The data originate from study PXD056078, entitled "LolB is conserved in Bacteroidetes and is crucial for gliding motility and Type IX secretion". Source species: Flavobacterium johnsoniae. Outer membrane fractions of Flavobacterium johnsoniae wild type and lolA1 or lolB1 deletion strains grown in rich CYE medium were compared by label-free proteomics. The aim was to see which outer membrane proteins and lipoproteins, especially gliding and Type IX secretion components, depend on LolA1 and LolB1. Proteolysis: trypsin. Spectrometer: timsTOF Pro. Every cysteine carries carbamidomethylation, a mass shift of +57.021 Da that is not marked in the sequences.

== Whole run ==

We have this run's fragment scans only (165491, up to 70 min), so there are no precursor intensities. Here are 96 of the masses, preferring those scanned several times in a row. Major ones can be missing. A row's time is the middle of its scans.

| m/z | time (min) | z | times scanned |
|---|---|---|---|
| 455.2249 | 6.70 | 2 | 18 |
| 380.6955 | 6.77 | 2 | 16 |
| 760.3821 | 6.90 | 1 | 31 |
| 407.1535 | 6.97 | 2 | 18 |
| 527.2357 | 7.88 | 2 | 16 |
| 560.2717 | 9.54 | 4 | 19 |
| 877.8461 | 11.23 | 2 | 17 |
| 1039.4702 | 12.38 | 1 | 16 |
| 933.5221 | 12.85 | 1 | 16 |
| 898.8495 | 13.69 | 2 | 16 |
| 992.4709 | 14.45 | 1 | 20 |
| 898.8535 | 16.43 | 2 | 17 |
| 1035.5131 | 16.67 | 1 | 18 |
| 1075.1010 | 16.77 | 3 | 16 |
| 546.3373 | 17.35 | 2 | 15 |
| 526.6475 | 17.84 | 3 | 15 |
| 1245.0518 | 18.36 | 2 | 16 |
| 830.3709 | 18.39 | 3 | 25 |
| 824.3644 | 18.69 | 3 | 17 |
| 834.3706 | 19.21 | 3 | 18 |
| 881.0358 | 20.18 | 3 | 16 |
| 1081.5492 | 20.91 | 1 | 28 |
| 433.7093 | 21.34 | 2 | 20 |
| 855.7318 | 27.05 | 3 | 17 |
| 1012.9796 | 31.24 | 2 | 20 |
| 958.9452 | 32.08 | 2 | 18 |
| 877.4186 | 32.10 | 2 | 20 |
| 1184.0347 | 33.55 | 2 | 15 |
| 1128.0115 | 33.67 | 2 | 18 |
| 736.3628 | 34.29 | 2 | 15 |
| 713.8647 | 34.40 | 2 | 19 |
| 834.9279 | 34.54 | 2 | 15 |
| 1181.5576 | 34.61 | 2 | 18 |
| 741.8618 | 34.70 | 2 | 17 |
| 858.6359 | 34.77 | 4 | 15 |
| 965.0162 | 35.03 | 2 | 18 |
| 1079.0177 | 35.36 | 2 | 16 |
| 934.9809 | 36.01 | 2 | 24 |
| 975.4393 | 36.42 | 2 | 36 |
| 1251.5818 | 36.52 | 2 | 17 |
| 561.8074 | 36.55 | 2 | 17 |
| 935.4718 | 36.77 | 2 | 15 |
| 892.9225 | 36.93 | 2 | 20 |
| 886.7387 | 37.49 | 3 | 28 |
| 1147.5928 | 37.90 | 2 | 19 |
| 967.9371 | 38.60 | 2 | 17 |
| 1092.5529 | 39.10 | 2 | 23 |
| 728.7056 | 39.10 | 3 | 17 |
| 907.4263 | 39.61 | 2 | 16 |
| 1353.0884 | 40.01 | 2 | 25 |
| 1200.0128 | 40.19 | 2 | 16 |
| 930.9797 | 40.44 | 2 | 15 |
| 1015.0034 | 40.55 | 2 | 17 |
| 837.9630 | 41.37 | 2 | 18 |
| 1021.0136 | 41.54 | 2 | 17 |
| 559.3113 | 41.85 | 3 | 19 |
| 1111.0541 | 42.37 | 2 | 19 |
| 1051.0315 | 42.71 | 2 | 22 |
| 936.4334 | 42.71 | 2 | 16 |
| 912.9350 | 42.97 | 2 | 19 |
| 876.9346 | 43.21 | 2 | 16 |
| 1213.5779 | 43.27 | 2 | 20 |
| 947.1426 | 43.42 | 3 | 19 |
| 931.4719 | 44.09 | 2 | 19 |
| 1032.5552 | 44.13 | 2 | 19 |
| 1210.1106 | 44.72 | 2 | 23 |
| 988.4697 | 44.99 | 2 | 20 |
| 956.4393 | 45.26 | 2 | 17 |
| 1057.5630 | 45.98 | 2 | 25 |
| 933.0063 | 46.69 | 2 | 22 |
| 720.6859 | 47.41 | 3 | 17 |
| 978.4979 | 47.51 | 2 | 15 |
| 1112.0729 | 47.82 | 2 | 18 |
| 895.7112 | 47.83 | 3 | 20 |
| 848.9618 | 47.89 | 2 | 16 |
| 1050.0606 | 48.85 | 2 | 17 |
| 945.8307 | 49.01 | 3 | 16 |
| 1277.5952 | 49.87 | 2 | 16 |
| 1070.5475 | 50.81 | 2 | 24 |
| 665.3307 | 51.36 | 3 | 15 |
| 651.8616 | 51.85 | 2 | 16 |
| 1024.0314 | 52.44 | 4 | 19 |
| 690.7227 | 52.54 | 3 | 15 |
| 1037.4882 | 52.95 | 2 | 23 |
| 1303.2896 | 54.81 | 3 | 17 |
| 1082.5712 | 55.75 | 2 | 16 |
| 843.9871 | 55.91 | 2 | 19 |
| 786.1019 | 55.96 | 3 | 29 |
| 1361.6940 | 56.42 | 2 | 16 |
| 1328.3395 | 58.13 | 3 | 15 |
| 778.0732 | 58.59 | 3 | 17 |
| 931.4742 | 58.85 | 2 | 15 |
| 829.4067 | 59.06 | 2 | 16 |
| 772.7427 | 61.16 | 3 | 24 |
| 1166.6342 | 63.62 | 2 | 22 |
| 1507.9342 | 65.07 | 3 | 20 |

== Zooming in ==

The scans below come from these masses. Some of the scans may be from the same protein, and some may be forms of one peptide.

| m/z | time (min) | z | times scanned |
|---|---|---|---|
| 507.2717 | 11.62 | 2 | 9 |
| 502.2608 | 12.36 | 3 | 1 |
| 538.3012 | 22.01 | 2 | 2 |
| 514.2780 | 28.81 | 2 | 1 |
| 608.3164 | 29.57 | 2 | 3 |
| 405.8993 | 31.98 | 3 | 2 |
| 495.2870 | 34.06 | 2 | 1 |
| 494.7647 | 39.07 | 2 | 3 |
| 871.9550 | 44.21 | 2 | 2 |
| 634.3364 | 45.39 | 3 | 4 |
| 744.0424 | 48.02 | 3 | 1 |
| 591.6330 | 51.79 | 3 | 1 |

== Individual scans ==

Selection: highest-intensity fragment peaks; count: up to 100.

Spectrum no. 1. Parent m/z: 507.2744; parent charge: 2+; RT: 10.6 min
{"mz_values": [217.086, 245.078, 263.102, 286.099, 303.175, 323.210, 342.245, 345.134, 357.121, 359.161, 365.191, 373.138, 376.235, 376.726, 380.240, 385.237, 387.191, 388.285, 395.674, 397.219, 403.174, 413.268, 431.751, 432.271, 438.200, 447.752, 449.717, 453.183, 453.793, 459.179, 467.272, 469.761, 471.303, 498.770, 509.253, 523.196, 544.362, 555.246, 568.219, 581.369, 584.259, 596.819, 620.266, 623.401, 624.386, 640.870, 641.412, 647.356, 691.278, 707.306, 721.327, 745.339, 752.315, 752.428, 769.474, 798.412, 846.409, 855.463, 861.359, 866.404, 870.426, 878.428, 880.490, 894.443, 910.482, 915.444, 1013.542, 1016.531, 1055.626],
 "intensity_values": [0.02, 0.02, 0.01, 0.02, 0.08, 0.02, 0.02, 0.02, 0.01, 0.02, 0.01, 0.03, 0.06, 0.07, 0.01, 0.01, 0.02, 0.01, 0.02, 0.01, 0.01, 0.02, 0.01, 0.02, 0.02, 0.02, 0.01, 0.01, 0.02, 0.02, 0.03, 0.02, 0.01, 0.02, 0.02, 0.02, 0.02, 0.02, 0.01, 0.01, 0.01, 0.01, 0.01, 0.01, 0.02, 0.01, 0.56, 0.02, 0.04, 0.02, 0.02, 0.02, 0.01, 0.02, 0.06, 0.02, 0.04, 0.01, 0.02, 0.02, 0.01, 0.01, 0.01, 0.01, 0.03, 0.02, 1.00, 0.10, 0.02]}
Assigned peaks: 217.09 -> a2, 245.08 -> b2, 303.18 -> y3, 373.14 -> b3, 376.73 -> y7-NH3^2+, 385.24 -> y7^2+, 544.36 -> y5, 624.39 -> y6-NH3, 641.41 -> y6, 769.47 -> y7, 880.49 -> y8-H2O, 1013.54 -> precursor
Sequences that fit:
  DEQPLKGAR, 0.99
Source protein: Adenosylhomocysteinase (ahcY, A5FJK3)

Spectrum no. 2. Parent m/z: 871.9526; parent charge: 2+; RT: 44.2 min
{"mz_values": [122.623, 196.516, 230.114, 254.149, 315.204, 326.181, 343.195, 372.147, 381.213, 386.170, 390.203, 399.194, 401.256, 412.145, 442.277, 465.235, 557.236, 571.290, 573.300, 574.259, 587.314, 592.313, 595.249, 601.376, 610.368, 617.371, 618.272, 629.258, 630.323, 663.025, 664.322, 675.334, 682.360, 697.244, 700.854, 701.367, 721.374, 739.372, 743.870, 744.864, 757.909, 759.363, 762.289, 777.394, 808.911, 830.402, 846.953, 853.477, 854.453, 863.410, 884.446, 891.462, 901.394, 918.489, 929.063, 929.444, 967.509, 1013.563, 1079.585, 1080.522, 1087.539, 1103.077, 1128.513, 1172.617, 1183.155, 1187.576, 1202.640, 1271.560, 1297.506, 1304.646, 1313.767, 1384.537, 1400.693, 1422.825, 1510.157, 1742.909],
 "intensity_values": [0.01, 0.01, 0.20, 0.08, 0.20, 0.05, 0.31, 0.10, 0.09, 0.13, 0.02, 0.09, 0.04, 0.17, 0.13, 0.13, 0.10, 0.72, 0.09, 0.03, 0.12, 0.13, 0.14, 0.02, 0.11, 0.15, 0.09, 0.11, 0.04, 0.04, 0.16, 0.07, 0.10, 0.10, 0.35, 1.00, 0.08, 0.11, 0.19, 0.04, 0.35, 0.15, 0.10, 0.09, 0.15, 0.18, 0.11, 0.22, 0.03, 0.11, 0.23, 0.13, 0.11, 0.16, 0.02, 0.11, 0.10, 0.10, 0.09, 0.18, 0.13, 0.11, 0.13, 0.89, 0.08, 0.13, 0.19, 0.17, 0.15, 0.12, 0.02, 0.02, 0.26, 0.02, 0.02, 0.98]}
Assigned peaks: no assignments
Sequences that fit: unassigned

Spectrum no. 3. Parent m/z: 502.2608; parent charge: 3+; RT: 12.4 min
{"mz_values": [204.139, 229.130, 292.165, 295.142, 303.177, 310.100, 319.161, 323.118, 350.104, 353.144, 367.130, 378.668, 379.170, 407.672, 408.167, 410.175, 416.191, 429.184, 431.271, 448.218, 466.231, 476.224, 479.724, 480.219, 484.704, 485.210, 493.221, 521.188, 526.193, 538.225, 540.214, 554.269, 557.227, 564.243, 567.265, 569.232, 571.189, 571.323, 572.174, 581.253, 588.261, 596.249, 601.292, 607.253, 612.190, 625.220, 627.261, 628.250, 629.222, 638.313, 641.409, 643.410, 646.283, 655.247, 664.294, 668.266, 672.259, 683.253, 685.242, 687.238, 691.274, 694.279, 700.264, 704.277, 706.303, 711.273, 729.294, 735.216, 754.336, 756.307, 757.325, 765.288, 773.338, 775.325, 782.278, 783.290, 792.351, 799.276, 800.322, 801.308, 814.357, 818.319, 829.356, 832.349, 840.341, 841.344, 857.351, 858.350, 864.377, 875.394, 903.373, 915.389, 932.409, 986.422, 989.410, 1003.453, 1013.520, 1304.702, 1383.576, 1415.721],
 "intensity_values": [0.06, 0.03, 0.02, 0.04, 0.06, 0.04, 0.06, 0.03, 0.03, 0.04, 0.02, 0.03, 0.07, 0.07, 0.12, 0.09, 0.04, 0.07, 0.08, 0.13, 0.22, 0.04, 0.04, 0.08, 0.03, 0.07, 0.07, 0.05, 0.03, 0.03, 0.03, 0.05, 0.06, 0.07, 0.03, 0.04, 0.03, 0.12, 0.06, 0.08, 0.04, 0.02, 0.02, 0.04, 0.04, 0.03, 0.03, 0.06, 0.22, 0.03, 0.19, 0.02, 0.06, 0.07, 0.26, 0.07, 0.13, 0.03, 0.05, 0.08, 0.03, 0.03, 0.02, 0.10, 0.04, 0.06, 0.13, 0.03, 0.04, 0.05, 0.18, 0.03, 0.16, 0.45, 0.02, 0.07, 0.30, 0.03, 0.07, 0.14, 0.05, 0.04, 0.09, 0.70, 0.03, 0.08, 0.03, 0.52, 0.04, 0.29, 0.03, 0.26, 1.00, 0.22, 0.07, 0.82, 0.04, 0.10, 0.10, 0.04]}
Relative to scan 1, the neutral mass is about 491.23 Da heavier. Shared peaks include scan 1's y3 and y6. Moved by the same mass: scan 1's b3 to 864.38 (b7 here).
Assigned peaks: 229.13 -> y2-NH3, 303.18 -> y3, 431.27 -> y4, 571.32 -> y10^2+, 641.41 -> y6, 864.38 -> b7, 1013.52 -> y9, 1304.70 -> y11, 1415.72 -> y12-H2O
Sequences that fit:
  AEYKDEQPLKGAR, 0.90
Source protein: Adenosylhomocysteinase (ahcY, A5FJK3)

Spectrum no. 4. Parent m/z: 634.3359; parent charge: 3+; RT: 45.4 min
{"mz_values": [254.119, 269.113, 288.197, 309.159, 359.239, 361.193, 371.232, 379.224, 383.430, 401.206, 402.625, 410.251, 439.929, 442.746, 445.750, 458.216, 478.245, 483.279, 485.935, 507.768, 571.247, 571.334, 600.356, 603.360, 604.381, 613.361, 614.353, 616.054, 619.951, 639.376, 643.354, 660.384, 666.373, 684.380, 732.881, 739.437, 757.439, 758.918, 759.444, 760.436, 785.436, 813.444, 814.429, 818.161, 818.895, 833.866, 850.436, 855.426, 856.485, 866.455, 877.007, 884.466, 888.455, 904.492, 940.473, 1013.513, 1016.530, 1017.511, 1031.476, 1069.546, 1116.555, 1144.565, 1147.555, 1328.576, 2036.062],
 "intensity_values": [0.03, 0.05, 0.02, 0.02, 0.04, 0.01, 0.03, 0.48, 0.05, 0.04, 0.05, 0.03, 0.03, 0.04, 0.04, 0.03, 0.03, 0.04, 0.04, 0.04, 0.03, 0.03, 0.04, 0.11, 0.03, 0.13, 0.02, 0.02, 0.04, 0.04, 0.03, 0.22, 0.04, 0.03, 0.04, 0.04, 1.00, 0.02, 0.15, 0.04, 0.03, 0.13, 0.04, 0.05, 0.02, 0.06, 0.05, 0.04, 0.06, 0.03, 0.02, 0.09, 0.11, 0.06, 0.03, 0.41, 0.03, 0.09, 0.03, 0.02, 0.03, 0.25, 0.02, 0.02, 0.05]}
Assigned peaks: 359.24 -> y3, 371.23 -> b3, 379.22 -> y7^2+, 442.75 -> b8^2+, 603.36 -> y5, 613.36 -> b5, 643.35 -> y6-NH3, 660.38 -> y6, 666.37 -> b6-H2O, 684.38 -> b6, 757.44 -> y7, 785.44 -> a7, 813.44 -> b7, 855.43 -> b16-NH3^2+, 866.46 -> b8-H2O, 884.47 -> b8, 1013.51 -> b9, 1017.51 -> y9, 1116.56 -> a10, 1144.57 -> b10
Sequences that fit:
  KEIELAEAEMPGLMALR, 0.99
Source protein: Adenosylhomocysteinase (ahcY, A5FJK3)

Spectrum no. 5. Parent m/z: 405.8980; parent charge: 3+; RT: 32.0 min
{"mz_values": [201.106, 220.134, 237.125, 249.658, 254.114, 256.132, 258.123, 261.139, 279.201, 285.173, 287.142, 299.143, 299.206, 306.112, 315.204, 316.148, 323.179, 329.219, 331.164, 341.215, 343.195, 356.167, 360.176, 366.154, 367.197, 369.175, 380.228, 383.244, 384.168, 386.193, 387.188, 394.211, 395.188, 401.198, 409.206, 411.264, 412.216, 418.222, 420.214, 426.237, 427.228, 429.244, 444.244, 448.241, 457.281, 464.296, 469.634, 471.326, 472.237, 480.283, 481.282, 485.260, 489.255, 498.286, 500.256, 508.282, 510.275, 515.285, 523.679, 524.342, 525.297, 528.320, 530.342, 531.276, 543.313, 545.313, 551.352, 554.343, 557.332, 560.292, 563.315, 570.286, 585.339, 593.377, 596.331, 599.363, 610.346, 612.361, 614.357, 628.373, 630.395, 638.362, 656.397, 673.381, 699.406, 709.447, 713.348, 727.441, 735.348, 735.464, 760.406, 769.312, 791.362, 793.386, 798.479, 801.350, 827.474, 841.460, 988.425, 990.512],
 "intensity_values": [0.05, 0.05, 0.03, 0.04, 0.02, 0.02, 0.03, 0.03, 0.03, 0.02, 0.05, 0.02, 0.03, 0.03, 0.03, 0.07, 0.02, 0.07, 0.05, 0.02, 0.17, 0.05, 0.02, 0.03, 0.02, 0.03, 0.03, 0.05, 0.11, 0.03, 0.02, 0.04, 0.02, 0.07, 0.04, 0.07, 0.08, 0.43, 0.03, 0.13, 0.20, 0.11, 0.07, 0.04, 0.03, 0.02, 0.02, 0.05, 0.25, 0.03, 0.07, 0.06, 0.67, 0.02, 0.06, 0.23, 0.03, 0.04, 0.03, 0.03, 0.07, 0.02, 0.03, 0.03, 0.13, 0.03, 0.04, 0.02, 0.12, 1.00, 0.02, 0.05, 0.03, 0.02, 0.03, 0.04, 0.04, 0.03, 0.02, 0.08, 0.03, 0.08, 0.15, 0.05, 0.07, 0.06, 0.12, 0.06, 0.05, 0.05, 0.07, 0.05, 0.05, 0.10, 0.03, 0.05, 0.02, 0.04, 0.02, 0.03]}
Assigned peaks: 220.13 -> b4-NH3^2+, 258.12 -> internal AW, 315.20 -> a3, 316.15 -> internal DIS, 343.20 -> b3, 401.20 -> y3-NH3, 418.22 -> y3, 444.24 -> internal KDIS, 472.24 -> y4-NH3, 489.26 -> y4, 525.30 -> b5-H2O, 543.31 -> b5, 560.29 -> y5, 656.40 -> b6, 673.38 -> y6, 727.44 -> b7, 760.41 -> y7, 798.48 -> b8
Sequences that fit:
  VKDISLAAWGR, 0.99
Source protein: Adenosylhomocysteinase (ahcY, A5FJK3)

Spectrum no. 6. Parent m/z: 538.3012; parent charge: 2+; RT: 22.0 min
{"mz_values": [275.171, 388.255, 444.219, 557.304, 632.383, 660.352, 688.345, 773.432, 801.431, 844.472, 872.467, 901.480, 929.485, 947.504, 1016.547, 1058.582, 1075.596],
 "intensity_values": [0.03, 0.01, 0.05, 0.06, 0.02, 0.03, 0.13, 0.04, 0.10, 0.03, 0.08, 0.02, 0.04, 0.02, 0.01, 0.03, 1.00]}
Assigned peaks: 275.17 -> y3, 388.26 -> y4, 444.22 -> b4, 557.30 -> b5, 632.38 -> y6, 660.35 -> a6, 688.35 -> b6, 773.43 -> a7, 801.43 -> b7, 844.47 -> a8, 872.47 -> b8, 901.48 -> y9-H2O, 929.49 -> b9, 1075.60 -> precursor
Sequences that fit:
  RATDLMLAGK, 0.99
Source protein: Adenosylhomocysteinase (ahcY, A5FJK3)

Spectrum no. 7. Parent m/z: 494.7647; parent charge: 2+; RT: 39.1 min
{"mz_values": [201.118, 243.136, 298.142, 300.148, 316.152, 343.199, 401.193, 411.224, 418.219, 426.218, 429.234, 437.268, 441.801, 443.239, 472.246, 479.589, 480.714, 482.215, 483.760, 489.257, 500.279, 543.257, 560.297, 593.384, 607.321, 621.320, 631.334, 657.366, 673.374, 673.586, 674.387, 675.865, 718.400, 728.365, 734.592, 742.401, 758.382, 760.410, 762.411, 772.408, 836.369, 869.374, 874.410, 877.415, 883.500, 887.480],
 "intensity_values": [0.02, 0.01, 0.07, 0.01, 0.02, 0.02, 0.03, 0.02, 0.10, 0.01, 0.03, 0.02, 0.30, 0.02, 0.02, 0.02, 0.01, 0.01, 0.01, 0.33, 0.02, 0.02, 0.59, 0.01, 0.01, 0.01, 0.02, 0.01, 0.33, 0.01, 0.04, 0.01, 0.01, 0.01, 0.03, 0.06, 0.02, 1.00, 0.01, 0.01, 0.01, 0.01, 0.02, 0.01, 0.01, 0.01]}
Compared with scan 5, the neutral mass is about 227.16 Da lighter. Recurring here: that scan's y3, y4, y5, y6 and y7. Moved by the same mass: scan 5's b5 to 316.15 (b3 here), b6 to 429.23 (b4 here), b7 to 500.28 (b5 here).
Assigned peaks: 298.14 -> b3-H2O, 316.15 -> b3, 343.20 -> internal SLAA, 401.19 -> y3-NH3, 411.22 -> b4-H2O, 418.22 -> y3, 429.23 -> b4, 489.26 -> y4, 500.28 -> b5, 543.26 -> y5-NH3, 560.30 -> y5, 673.37 -> y6, 742.40 -> y7-H2O, 760.41 -> y7
Sequences that fit:
  DISLAAWGR, 0.99
Source protein: Adenosylhomocysteinase (ahcY, A5FJK3)

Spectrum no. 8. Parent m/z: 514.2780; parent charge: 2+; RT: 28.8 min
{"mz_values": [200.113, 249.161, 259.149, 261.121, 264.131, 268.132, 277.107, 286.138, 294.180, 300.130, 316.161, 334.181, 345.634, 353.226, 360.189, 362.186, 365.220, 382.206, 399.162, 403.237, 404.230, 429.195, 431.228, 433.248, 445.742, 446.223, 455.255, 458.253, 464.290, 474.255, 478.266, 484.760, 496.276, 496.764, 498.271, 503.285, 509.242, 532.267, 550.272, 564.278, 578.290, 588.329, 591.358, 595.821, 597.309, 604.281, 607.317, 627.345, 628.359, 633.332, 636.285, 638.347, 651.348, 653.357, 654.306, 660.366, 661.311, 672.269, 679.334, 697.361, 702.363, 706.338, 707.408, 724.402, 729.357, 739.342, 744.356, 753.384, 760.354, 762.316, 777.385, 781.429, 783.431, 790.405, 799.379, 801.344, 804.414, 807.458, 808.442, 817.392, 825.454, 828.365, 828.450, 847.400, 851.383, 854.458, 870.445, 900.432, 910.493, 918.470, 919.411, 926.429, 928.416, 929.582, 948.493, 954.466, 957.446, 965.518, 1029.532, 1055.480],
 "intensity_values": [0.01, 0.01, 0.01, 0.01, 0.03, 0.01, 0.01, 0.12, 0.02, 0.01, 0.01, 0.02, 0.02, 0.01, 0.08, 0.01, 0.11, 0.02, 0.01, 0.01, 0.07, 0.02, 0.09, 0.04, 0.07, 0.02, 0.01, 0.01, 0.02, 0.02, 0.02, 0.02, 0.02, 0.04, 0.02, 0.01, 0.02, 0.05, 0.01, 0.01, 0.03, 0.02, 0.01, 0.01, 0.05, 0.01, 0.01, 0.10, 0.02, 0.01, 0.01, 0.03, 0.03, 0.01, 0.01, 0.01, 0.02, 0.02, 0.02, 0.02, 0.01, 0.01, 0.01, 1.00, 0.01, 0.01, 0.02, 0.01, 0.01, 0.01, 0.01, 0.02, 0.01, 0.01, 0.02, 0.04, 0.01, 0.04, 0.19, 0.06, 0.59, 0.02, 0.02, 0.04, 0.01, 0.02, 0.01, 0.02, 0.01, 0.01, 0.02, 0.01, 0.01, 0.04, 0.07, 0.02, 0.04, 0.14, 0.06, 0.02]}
Assigned peaks: 286.14 -> b3-H2O, 294.18 -> y2, 365.22 -> y3, 404.23 -> y7-H2O^2+, 431.23 -> internal PYVA, 464.29 -> y4, 627.35 -> y5, 724.40 -> y6, 825.45 -> y7
Sequences that fit:
  TTTPYVAFK, 0.99
Source protein: Adenosylhomocysteinase (ahcY, A5FJK3)

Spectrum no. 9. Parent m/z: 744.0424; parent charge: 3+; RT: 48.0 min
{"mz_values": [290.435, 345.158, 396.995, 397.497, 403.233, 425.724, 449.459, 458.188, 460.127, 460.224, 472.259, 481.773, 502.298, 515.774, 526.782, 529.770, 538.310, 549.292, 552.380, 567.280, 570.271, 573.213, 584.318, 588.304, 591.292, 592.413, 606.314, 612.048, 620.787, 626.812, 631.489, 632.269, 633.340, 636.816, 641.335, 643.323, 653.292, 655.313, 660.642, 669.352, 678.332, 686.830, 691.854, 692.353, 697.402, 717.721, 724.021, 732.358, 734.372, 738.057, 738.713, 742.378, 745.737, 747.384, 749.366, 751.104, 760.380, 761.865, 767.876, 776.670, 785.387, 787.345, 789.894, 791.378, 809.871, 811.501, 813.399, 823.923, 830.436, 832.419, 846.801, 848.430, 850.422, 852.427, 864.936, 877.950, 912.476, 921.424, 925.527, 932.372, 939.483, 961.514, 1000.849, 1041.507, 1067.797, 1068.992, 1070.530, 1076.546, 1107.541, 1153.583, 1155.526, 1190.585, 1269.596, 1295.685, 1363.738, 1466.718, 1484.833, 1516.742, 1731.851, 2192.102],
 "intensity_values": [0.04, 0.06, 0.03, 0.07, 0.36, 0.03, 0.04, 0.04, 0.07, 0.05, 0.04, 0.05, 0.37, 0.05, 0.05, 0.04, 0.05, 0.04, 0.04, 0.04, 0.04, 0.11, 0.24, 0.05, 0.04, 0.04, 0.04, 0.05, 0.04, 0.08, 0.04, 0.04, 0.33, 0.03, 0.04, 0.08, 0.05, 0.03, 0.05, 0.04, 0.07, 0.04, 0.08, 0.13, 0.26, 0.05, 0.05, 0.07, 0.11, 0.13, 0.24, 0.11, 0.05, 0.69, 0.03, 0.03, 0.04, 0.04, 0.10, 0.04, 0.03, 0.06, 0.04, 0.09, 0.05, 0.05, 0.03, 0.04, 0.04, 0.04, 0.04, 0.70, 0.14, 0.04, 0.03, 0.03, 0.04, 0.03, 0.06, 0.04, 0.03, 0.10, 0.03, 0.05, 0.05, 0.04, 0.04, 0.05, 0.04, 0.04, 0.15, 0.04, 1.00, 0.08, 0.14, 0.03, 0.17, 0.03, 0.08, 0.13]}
Assigned peaks: 345.16 -> internal NMV, 403.23 -> y3, 460.22 -> internal LTNM, 472.26 -> y8-H2O^2+, 502.30 -> y4, 529.77 -> y9-H2O^2+, 549.29 -> b10^2+, 567.28 -> y10^2+, 584.32 -> b5, 633.34 -> y5, 691.85 -> b13^2+, 692.35 -> b13^2+ 13C, 697.40 -> b6, 742.38 -> b14^2+, 747.38 -> y6, 848.43 -> y7, 925.53 -> b8, 961.51 -> y8, 1076.55 -> y9, 1190.59 -> y11, 1269.60 -> b12, 1466.72 -> b14-NH3
Sequences that fit:
  KPLNMILDDGGDLTNMVIDR, 0.99
Source protein: Adenosylhomocysteinase (ahcY, A5FJK3)

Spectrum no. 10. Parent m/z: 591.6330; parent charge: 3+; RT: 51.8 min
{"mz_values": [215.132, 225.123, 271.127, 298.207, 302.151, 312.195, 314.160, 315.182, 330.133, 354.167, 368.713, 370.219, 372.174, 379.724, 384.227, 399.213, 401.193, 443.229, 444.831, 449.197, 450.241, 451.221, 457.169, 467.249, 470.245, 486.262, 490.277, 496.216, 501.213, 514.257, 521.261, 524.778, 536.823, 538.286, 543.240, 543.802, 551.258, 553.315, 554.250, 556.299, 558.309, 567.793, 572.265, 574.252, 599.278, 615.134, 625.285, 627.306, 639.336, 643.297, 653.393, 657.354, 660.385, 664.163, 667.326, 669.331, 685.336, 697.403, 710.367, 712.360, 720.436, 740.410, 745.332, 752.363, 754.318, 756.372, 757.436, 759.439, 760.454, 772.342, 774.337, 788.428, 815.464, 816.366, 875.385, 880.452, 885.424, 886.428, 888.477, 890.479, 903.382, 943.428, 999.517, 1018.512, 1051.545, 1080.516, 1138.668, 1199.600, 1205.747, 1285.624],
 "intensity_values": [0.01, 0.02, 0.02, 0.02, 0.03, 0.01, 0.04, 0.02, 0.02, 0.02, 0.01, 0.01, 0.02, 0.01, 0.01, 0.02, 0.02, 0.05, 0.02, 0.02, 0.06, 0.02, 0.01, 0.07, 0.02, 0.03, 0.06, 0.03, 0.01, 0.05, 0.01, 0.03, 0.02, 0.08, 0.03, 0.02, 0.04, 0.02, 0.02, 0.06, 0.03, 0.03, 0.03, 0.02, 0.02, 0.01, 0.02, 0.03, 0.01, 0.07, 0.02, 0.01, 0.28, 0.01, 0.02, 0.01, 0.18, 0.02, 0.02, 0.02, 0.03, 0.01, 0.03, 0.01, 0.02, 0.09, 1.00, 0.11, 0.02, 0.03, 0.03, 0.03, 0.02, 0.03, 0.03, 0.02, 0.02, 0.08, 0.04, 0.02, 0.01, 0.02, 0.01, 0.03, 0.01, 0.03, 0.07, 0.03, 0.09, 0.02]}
Compared with scan 4, the neutral mass is about 128.11 Da lighter. Shared peaks include scan 4's y6 and y7. Shifted by that mass: that scan's b7 to 685.34 (b6 here), b8 to 756.37 (b7 here), b9 to 885.42 (b8 here).
Assigned peaks: 225.12 -> b2-H2O, 302.15 -> internal GLM, 354.17 -> b3-H2O, 372.17 -> b3, 467.25 -> b4-H2O, 470.25 -> internal PGLMA, 490.28 -> y4, 538.29 -> b5-H2O, 556.30 -> b5, 660.39 -> y6, 667.33 -> b6-H2O, 685.34 -> b6, 740.41 -> y7-NH3, 756.37 -> b7, 757.44 -> y7, 885.42 -> b8, 888.48 -> y8, 999.52 -> y9-H2O, 1199.60 -> y11-H2O
Sequences that fit:
  EIELAEAEMPGLMALR, 0.99
Source protein: Adenosylhomocysteinase (ahcY, A5FJK3)

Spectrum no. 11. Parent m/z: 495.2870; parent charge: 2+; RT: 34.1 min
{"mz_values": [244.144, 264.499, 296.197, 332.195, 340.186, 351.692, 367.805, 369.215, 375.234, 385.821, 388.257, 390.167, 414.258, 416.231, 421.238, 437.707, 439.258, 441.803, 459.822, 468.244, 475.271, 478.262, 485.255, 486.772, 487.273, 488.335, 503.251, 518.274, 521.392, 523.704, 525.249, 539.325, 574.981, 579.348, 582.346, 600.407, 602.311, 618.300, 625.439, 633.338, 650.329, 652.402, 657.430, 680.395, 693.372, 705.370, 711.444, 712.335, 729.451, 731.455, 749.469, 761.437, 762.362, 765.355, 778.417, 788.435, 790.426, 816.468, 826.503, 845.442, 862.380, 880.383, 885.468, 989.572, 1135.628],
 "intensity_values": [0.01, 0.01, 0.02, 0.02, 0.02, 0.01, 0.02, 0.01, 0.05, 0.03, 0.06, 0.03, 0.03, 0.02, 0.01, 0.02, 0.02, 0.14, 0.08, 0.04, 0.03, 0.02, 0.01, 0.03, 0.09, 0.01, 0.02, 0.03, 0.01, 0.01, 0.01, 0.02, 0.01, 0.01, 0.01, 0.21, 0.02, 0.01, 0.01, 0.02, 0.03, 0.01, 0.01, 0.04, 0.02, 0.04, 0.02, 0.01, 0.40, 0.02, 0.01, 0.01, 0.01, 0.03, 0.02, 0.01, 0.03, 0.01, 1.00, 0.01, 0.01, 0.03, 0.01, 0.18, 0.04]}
Assigned peaks: 340.19 -> internal PEL, 388.26 -> y4, 390.17 -> b3, 439.26 -> internal PELV, 486.77 -> precursor-NH3^2+, 503.25 -> b4, 600.41 -> y6, 602.31 -> b5, 711.44 -> y7-H2O, 729.45 -> y7, 826.50 -> y8, 989.57 -> precursor
Sequences that fit:
  YPELVAGIK, 0.99
Source protein: Adenosylhomocysteinase (ahcY, A5FJK3)

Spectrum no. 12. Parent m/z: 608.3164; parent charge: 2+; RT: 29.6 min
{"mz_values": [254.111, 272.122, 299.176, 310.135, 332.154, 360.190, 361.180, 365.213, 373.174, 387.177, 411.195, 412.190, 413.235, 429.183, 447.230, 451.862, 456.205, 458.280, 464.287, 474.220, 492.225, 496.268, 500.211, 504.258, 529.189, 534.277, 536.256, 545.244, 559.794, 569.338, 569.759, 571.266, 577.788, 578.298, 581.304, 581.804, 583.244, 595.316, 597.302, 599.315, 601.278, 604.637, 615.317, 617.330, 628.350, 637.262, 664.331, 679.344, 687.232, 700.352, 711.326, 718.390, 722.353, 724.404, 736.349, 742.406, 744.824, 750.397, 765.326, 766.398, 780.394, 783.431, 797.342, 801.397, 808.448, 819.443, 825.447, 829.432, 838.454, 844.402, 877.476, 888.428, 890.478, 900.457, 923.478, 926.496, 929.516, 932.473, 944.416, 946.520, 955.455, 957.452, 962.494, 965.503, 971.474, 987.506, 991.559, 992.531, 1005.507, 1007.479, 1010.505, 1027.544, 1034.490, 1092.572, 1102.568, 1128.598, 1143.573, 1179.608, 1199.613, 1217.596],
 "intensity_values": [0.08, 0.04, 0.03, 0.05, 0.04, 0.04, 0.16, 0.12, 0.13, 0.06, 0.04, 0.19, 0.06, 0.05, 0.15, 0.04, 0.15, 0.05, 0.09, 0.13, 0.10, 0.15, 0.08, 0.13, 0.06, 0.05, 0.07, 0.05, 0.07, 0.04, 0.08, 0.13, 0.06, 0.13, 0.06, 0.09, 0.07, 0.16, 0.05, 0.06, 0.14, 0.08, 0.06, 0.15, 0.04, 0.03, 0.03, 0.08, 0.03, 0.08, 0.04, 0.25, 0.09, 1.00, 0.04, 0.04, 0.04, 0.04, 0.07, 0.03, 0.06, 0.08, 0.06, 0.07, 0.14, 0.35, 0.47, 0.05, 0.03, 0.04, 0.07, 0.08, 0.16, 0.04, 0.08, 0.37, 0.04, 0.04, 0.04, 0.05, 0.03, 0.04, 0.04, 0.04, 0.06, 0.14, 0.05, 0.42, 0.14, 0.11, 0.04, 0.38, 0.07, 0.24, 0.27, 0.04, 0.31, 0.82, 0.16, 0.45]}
Compared with scan 8, the neutral mass is about 188.08 Da heavier. The peaks in common include scan 8's y3, y4, y6 and y7.
Assigned peaks: 272.12 -> b3-H2O, 360.19 -> internal PYV, 365.21 -> y3, 373.17 -> b4-H2O, 413.24 -> y7^2+, 464.29 -> y4, 474.22 -> b5-H2O, 492.23 -> b5, 571.27 -> b6-H2O, 578.30 -> internal PYVAF, 599.32 -> precursor-H2O^2+, 724.40 -> y6, 825.45 -> y7, 926.50 -> y8, 1010.51 -> y9-NH3, 1027.54 -> y9, 1128.60 -> y10
Sequences that fit:
  STTTTPYVAFK, 0.99
Source protein: Adenosylhomocysteinase (ahcY, A5FJK3)

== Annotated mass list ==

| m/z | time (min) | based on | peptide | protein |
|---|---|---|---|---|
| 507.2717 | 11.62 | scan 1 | DEQPLKGAR | ahcY |
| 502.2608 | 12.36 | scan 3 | AEYKDEQPLKGAR | ahcY |
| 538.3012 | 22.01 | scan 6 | RATDLMLAGK | ahcY |
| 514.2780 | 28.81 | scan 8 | TTTPYVAFK | ahcY |
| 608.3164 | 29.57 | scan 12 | STTTTPYVAFK | ahcY |
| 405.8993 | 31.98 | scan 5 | VKDISLAAWGR | ahcY |
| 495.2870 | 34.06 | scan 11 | YPELVAGIK | ahcY |
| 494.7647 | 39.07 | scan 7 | DISLAAWGR | ahcY |
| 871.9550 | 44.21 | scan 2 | no label | - |
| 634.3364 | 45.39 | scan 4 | KEIELAEAEMPGLMALR | ahcY |
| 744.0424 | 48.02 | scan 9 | KPLNMILDDGGDLTNMVIDR | ahcY |
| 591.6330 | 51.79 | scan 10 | EIELAEAEMPGLMALR | ahcY |

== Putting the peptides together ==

- Scans 1, 3, 4, 5, 6, 7, 8, 9, 10, 11 and 12: 11 peptides of Adenosylhomocysteinase (ahcY, A5FJK3). These scans cover residues 2-53, 129-157 and 211-220 of its 438 residues.